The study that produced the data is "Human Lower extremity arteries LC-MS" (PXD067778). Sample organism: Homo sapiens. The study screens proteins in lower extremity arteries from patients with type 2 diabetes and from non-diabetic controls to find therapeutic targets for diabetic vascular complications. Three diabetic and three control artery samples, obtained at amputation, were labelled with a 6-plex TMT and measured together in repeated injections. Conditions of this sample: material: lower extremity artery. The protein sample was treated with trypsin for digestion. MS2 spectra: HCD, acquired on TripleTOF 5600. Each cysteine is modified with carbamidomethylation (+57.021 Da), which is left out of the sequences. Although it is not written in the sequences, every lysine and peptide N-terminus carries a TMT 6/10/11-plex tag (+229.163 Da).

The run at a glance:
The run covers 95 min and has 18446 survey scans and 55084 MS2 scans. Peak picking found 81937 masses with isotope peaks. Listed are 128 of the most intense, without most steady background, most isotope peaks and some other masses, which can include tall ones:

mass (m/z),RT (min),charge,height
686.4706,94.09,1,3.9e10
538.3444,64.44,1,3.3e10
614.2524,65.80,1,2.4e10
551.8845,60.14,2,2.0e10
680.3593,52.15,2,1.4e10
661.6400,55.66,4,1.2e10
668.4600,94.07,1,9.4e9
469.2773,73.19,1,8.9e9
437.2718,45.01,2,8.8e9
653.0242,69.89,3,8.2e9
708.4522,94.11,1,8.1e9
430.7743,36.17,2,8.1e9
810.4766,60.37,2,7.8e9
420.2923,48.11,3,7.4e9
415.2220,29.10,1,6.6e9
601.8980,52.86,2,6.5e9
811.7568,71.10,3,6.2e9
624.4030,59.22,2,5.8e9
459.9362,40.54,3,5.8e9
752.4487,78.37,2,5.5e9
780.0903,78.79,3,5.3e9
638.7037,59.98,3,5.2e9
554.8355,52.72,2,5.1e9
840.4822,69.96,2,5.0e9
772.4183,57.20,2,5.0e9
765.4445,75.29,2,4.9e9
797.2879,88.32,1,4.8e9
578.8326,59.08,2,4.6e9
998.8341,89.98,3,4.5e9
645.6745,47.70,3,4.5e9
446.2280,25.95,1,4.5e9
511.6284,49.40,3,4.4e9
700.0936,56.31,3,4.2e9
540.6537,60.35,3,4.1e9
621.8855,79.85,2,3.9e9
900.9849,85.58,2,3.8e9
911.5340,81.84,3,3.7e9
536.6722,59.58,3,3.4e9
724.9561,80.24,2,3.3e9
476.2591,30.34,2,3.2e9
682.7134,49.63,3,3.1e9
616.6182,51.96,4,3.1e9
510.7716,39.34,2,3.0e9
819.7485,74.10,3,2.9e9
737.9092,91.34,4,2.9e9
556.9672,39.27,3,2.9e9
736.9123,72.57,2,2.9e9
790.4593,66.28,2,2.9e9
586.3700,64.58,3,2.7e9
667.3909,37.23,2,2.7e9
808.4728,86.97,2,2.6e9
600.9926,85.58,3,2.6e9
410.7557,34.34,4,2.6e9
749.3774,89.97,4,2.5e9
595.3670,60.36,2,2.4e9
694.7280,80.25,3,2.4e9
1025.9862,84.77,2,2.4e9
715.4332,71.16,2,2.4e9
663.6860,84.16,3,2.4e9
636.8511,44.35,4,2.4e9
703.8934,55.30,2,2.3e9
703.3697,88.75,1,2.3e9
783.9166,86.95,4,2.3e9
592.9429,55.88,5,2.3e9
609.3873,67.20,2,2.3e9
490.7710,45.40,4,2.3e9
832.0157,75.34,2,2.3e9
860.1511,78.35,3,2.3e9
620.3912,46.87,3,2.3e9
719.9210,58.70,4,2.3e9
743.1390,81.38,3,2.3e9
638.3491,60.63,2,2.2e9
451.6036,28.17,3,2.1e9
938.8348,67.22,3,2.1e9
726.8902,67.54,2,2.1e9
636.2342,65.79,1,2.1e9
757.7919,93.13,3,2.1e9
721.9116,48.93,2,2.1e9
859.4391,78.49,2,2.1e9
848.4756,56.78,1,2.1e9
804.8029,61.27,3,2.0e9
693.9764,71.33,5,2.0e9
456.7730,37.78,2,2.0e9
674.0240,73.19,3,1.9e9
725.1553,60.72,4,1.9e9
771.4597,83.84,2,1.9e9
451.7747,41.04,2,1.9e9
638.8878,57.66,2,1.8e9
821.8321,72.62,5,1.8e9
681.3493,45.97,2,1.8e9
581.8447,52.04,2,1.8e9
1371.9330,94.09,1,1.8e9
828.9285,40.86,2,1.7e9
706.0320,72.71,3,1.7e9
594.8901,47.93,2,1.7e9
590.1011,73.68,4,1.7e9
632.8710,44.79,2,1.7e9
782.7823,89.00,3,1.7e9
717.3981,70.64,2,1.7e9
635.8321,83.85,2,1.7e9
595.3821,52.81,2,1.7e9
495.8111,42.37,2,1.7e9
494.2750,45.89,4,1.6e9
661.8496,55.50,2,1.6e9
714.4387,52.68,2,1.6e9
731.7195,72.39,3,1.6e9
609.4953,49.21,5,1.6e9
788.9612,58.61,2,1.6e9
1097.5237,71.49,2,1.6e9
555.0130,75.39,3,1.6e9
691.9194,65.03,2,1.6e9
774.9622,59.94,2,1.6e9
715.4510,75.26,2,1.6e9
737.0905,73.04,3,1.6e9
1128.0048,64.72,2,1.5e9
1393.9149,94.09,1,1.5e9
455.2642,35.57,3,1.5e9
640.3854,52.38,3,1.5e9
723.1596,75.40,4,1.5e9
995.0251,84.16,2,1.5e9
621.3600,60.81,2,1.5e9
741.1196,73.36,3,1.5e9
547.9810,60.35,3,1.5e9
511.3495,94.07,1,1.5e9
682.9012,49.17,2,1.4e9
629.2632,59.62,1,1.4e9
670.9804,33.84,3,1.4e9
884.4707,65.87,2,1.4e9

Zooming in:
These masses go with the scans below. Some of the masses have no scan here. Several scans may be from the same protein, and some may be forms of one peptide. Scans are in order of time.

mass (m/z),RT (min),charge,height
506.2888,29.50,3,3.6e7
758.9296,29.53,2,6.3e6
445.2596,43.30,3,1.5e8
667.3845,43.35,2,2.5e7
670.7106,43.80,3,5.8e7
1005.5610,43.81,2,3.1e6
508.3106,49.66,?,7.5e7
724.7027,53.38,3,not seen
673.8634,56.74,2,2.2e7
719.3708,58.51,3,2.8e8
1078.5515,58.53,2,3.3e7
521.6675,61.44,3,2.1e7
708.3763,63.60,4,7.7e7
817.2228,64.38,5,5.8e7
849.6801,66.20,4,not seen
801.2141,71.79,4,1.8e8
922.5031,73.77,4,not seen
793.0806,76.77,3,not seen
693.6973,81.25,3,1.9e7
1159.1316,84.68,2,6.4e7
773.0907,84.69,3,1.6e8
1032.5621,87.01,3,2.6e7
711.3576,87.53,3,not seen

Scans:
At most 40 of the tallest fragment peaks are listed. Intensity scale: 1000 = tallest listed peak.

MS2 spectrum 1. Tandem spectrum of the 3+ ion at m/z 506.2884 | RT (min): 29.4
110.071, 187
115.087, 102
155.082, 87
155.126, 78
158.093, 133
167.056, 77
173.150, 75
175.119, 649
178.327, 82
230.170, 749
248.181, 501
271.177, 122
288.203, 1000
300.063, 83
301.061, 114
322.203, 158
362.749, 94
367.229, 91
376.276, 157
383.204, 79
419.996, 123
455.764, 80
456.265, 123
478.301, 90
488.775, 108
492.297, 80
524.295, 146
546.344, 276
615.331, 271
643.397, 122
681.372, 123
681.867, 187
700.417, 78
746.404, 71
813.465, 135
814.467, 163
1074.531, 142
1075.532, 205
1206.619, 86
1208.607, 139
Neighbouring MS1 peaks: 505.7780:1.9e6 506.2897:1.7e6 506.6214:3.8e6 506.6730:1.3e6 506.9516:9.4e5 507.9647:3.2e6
Fragment ions:
110.071  H immonium
158.093  y1-NH3
175.119  y1
230.170  tag ion
271.177  y2-NH3
288.203  y2
362.749  b2^2
367.229  b1
492.297  b4^2
615.331  b6^2
Candidate: HKVCMDLR
Match probability: 0.99
Protein: Troponin I, fast skeletal muscle (TNNI2, P48788)

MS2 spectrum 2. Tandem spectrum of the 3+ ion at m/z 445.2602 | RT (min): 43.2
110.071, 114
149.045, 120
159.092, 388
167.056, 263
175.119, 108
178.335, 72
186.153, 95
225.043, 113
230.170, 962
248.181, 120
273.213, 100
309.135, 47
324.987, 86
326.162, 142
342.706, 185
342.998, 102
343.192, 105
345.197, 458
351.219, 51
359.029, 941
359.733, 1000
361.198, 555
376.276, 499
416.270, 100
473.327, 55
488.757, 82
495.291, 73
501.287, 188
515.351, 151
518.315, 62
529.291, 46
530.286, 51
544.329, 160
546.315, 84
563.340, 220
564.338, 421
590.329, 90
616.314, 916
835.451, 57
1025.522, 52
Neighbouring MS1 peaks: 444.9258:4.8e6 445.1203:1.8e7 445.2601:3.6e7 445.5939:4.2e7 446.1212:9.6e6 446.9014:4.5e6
Fragment ions:
159.092  W immonium
230.170  tag ion
345.197  b1
351.219  y3-NH3^2
359.733  y3^2
376.276  y1
416.270  a2
495.291  y6^2
501.287  b3
515.351  y2-NH3
616.314  b4
Candidate: DVGDWRK
Match probability: 0.95
Protein: Troponin I, fast skeletal muscle (TNNI2, P48788)

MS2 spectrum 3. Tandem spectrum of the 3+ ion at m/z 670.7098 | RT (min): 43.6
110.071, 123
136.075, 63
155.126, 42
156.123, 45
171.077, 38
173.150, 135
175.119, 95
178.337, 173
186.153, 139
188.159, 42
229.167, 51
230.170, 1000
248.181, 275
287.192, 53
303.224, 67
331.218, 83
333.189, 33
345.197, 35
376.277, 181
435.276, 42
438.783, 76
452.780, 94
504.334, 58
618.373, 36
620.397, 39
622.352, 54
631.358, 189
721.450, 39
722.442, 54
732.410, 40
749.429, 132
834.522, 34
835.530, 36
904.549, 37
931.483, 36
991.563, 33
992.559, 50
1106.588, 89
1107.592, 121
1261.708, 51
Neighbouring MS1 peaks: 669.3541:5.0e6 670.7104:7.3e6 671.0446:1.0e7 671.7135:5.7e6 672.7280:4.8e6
Fragment ions:
230.170  tag ion
303.224  a1
331.218  b1
376.277  y1
452.780  b4^2
504.334  y2
618.373  y3
622.352  b7-H2O^2
631.358  b7^2
749.429  y4
904.549  b4
1106.588  y7
1107.592  y7+i
1261.708  b7
Candidate: TSKELEDMNQK
Match probability: 0.99
Protein: Troponin I, fast skeletal muscle (TNNI2, P48788)

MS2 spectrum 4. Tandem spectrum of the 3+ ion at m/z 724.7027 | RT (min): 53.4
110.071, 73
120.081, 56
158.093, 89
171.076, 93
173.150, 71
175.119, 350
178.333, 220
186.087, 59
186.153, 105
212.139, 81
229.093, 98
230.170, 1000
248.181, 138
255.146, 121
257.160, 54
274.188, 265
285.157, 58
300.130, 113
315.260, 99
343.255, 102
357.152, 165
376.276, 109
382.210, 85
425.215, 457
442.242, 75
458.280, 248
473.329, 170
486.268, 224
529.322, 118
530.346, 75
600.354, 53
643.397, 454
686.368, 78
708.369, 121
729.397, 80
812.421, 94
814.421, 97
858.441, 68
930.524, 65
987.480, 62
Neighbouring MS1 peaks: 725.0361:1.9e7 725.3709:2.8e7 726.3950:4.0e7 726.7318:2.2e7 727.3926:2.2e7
Fragment ions:
158.093  y1-NH3
175.119  y1
230.170  tag ion
257.160  y2-NH3
274.188  y2
315.260  a1
343.255  b1
458.280  b2
486.268  y4-CH4SO
529.322  b3
600.354  b4
729.397  b5
858.441  b6
987.480  b7
Candidate: IDAAEEEKYDM[Oxidation]EVR
Match probability: 0.99
Protein: Troponin I, fast skeletal muscle (TNNI2, P48788)

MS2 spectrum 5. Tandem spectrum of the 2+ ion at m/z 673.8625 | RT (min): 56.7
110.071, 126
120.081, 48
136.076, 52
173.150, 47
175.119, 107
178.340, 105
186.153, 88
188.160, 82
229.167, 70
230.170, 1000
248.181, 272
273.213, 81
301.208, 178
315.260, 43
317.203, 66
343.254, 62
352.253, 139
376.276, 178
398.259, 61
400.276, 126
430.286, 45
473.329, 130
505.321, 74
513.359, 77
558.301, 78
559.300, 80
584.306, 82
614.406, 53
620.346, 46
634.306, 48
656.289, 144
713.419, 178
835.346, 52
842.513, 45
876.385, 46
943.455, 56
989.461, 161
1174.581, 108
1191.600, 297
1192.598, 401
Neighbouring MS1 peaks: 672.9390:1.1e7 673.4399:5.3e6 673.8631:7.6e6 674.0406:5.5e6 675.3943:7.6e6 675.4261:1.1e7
Fragment ions:
230.170  tag ion
376.276  y1
656.289  b4
Candidate: MSADAMLK with a sodium ion in place of a proton (+21.982 Da); the site is not settled
Match probability: 0.40
Protein: Troponin I, fast skeletal muscle (TNNI2, P48788), if the peptide is right

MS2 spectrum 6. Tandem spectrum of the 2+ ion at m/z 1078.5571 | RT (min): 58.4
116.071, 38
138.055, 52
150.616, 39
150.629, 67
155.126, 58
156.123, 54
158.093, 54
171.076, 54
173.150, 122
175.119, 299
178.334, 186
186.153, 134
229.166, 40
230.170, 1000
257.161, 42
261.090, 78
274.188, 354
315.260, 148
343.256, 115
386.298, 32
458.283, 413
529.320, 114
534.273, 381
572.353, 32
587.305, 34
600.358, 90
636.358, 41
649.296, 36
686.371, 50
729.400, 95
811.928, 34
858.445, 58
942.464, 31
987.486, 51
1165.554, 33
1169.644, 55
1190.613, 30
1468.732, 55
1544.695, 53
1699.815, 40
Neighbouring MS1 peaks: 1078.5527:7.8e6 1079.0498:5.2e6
Relative to scan 4, the neutral mass is about 15.99 Da lighter. Recurring here: that scan's b2, b3, b4, b5, b6, b7, y1 and y2.
Fragment ions:
158.093  y1-NH3
175.119  y1
230.170  tag ion
257.161  y2-NH3
261.090  ME internal
274.188  y2
315.260  a1
343.256  b1
458.283  b2
529.320  b3
534.273  y4
600.358  b4
636.358  KYD internal
649.296  y5
729.400  b5
811.928  b10^2
858.445  b6
987.486  b7
Candidate: IDAAEEEKYDMEVR
Match probability: 0.99
Protein: Troponin I, fast skeletal muscle (TNNI2, P48788)

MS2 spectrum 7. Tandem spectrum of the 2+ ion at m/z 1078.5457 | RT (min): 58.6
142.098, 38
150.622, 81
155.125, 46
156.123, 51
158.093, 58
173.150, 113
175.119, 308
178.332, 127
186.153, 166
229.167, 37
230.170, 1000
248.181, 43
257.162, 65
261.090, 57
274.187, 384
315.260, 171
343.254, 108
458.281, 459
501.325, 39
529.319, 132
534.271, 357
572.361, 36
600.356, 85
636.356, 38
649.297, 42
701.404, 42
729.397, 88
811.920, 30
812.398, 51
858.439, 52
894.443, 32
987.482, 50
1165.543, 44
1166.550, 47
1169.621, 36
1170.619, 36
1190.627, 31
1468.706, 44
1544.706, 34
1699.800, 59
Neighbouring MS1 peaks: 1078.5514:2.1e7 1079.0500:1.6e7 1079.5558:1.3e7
Same precursor as scan 6 and at about the same time. Recurring here: scan 6's b5, b6, b7, b10^2, y1, y2, y4 and y5.
Fragment ions:
158.093  y1-NH3
175.119  y1
230.170  tag ion
257.162  y2-NH3
261.090  ME internal
274.187  y2
315.260  a1
343.254  b1
458.281  b2
501.325  a3
529.319  b3
534.271  y4
572.361  a4
600.356  b4
636.356  KYD internal
649.297  y5
701.404  a5
729.397  b5
811.920  b10^2
858.439  b6
987.482  b7
1169.621  y7
1170.619  y7+i
Candidate: IDAAEEEKYDMEVR
Match probability: 0.90
Protein: Troponin I, fast skeletal muscle (TNNI2, P48788)

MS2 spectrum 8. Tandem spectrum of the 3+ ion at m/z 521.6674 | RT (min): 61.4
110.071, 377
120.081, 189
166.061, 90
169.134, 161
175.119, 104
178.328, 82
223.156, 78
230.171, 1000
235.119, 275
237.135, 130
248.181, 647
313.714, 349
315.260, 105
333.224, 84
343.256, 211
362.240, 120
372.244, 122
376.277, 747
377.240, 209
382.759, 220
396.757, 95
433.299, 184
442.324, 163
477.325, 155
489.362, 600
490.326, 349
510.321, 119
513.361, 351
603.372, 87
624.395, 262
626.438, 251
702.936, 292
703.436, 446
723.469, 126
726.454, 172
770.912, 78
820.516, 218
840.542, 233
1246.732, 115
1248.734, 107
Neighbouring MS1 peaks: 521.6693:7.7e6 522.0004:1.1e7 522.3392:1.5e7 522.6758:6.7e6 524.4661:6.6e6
Fragment ions:
120.081  F immonium
230.171  tag ion
372.244  b4^2
376.277  y1
377.240  b1
477.325  y2
490.326  b2
624.395  y3
723.469  y4
726.454  b4-NH3
820.516  y5
840.542  b5
Candidate: FLPRPVFTK
Match probability: 0.99
Protein: Glutathione S-transferase Mu 2 (GSTM2, P28161)

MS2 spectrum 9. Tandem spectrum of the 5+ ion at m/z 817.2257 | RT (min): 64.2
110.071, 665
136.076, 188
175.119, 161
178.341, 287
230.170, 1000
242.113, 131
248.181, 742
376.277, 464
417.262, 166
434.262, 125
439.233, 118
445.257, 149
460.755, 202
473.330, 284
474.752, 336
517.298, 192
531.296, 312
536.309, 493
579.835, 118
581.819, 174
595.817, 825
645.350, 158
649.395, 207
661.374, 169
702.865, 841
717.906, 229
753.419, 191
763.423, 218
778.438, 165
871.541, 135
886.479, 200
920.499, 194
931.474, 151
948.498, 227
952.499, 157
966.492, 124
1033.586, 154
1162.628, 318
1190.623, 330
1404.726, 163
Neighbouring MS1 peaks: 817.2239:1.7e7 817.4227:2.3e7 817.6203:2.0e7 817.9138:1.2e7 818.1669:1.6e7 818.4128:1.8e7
Fragment ions:
110.071  H immonium
136.076  Y immonium
230.170  tag ion
242.113  PGS internal
376.277  y1
445.257  PPLH internal
531.296  a3
536.309  y2
579.835  b6^2
649.395  y3
717.906  b8^2
753.419  b9^2
778.438  y4
886.479  b11^2
966.492  b12^2
Candidate: EAEKQNYLAEHCPPLHIPGSMSEVQELCK
Match probability: 0.90
Protein: Troponin I, fast skeletal muscle (TNNI2, P48788)

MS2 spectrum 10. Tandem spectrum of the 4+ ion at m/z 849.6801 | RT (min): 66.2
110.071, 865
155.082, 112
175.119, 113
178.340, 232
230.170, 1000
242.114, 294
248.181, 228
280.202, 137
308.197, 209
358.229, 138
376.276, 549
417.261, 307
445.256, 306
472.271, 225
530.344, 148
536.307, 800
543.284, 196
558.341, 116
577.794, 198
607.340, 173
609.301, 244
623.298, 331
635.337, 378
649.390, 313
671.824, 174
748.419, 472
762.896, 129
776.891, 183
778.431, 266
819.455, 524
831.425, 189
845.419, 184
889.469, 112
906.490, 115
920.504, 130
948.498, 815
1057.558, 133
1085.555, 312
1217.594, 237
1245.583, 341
Relative to scan 9, the neutral mass is about 686.40 Da lighter. Recurring here: that scan's y1, y2, y3 and y4. Shifted by that mass, divided by the ion's charge: that scan's b11^2 to 543.284 (b7^2 here), b12^2 to 623.298 (b8^2 here).
Fragment ions:
110.071  H immonium
155.082  PG internal
230.170  tag ion
242.114  PGS internal
308.197  PPL internal
358.229  b1
376.276  y1
445.256  PPLH internal
472.271  b2
536.307  y2
543.284  b7^2
558.341  PPLHI internal
607.340  a3
623.298  b8^2
635.337  b3
649.390  y3
671.824  b9^2
748.419  b4
776.891  b11^2
778.431  y4
819.455  b5
845.419  b12^2
889.469  y5-NH3
906.490  y5
920.504  a6
948.498  b6
1057.558  a7
1085.555  b7
1217.594  a8
1245.583  b8
Candidate: QNYLAEHCPPLHIPGSMSEVQELCK
Match probability: 0.99
Protein: Troponin I, fast skeletal muscle (TNNI2, P48788)

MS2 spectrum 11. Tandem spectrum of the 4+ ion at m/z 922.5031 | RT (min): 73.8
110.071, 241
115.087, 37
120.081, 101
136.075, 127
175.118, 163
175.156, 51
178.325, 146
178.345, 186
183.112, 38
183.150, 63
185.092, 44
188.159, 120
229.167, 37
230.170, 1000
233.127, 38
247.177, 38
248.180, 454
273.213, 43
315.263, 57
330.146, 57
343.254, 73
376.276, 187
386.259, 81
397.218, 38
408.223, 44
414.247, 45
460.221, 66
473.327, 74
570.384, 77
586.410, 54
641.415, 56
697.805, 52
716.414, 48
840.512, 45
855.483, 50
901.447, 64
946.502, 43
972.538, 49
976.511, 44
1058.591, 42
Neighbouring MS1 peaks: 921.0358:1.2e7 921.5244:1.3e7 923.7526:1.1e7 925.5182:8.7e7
Fragment ions: none made
Candidate: not identified

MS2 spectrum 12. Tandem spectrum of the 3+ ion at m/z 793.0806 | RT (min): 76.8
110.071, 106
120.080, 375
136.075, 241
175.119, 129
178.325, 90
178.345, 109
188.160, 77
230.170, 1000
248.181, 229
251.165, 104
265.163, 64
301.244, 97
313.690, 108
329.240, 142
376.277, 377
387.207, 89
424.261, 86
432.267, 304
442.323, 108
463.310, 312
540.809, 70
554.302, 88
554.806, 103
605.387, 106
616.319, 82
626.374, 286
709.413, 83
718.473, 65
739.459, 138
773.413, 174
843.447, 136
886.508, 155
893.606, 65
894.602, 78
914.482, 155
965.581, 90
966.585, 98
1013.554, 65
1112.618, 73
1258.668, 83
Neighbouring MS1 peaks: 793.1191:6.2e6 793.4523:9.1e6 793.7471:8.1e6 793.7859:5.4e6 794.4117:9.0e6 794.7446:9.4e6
Fragment ions:
120.080  F immonium
230.170  tag ion
376.277  y1
424.261  b3^2
554.302  b5^2
554.806  b5^2+i
718.473  b2
Candidate: KMEMEMEQVFEMK
Match probability: 0.90
Protein: Septin-7 (SEPTIN7, Q16181)

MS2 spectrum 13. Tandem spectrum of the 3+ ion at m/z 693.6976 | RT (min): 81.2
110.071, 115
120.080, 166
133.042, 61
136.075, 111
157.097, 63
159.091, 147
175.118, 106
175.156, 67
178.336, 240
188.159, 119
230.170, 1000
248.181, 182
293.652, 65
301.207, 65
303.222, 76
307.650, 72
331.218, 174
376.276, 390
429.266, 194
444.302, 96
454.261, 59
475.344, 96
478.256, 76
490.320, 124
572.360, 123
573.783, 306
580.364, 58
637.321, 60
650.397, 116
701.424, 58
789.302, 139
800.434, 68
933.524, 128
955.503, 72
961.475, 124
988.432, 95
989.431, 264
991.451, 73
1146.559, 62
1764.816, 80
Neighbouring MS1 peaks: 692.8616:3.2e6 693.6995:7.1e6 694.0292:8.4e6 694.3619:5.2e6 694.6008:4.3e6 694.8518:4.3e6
Fragment ions: none made
Candidate: no confident match

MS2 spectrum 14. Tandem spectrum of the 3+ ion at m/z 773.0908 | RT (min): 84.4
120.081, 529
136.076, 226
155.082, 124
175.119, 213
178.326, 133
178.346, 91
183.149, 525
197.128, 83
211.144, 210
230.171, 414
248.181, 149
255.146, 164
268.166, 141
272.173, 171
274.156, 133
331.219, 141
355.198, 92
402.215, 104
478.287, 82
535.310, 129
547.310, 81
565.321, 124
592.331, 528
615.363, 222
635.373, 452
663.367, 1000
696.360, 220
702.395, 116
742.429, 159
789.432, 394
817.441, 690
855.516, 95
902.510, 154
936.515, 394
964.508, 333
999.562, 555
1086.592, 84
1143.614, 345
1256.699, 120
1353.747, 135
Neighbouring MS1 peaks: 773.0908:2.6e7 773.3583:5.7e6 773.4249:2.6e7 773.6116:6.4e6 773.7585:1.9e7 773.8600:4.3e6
Fragment ions:
120.081  F immonium
155.082  PG internal
175.119  y1
183.149  PL-CO internal
197.128  PV internal
211.144  PL internal
230.171  tag ion
255.146  y2-NH3
268.166  PLG internal
272.173  y2
331.219  b1
355.198  PLGS internal
402.215  y3-NH3
478.287  b2
535.310  b3
592.331  b4
615.363  y5
635.373  a5
663.367  b5
702.395  y6
789.432  y7
817.441  b7
902.510  y8
936.515  a8
964.508  b8
999.562  y9
1086.592  y10
1143.614  y11
1256.699  y12
1353.747  y13
Candidate: TFGGAPGFPLGSPLSSPVFPR
Match probability: 0.99
Protein: Desmin (DES, P17661)

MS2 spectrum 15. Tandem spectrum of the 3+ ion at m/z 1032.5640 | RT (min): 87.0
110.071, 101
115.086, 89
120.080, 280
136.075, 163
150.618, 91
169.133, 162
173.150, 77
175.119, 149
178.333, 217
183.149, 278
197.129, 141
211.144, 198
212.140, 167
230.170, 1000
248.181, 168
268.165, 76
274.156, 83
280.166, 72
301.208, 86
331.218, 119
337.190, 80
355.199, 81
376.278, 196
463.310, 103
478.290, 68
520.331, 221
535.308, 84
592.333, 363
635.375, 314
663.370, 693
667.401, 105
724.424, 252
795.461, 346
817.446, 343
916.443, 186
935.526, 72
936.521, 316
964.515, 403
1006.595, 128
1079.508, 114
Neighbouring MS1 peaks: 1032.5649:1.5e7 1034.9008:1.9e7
Fragment ions:
120.080  F immonium
169.133  PV-CO internal
183.149  PL-CO internal
197.129  PV internal
211.144  PL internal
230.170  tag ion
268.165  PLG internal
331.218  b1
355.199  PLGS internal
376.278  y1
463.310  y2
478.290  b2
520.331  y3
535.308  b3
592.333  b4
635.375  a5
663.370  b5
667.401  y4
724.424  y5
795.461  y6
817.446  b7
936.521  a8
964.515  b8
Candidate: TFGGAPGFPLGSPLSSPVFPRAGFGSK at M+2
Match probability: 0.90
Protein: Desmin (DES, P17661)

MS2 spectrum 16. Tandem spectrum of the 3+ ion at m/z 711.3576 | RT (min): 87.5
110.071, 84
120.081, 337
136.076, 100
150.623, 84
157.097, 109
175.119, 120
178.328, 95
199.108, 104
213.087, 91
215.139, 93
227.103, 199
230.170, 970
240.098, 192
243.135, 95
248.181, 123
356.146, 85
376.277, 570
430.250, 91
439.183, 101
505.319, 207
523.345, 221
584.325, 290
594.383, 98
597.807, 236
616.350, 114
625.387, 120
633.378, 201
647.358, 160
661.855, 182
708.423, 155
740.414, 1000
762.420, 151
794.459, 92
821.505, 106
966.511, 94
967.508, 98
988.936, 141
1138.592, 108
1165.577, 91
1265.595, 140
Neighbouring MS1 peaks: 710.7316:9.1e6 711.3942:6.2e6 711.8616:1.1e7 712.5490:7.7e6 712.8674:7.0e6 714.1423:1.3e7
Fragment ions:
230.170  tag ion
376.277  y1
505.319  y2
616.350  y3-H2O
625.387  b5
740.414  b6
Candidate: VAGPADAPMDSGAEEEK
Match probability: 0.90
Protein: Histone-lysine N-methyltransferase, H3 lysine-79 specific (DOT1L, Q8TEK3)

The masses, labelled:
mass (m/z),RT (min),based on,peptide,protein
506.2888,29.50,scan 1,HKVCMDLR,TNNI2
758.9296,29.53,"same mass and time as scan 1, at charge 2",HKVCMDLR,TNNI2
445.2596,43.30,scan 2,DVGDWRK,TNNI2
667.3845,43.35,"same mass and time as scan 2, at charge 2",DVGDWRK,TNNI2
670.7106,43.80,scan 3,TSKELEDMNQK,TNNI2
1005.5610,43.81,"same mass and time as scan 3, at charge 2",TSKELEDMNQK,TNNI2
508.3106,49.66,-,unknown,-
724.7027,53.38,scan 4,IDAAEEEKYDM[Oxidation]EVR,TNNI2
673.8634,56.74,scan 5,MSADAMLK with a sodium ion in place of a proton (+21.982 Da); the site is not settled (only a guess),"TNNI2, if the peptide is right"
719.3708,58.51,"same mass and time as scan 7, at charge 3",IDAAEEEKYDMEVR,TNNI2
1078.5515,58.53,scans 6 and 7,IDAAEEEKYDMEVR,TNNI2
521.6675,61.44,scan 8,FLPRPVFTK,GSTM2
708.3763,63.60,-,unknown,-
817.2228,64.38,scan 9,EAEKQNYLAEHCPPLHIPGSMSEVQELCK,TNNI2
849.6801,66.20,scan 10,QNYLAEHCPPLHIPGSMSEVQELCK,TNNI2
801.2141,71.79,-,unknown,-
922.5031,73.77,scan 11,unknown,-
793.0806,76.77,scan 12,KMEMEMEQVFEMK,SEPTIN7
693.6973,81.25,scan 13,unknown,-
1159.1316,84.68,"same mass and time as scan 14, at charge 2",TFGGAPGFPLGSPLSSPVFPR,DES
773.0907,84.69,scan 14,TFGGAPGFPLGSPLSSPVFPR,DES
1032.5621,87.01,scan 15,TFGGAPGFPLGSPLSSPVFPRAGFGSK at M+2,DES
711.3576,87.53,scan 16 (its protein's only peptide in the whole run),VAGPADAPMDSGAEEEK,DOT1L (rests on one peptide)

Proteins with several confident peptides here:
- Scans 1, 2, 3, 4, 6, 7, 9 and 10: 6 peptides of Troponin I, fast skeletal muscle (TNNI2, P48788). These scans cover residues 38-66, 72-85, 89-99, 131-138 and 157-163 of its 182 residues. Scan 5 may belong here too.
- Scans 14 and 15: 2 peptides of Desmin (DES, P17661). These scans cover residues 17-43 of its 470 residues.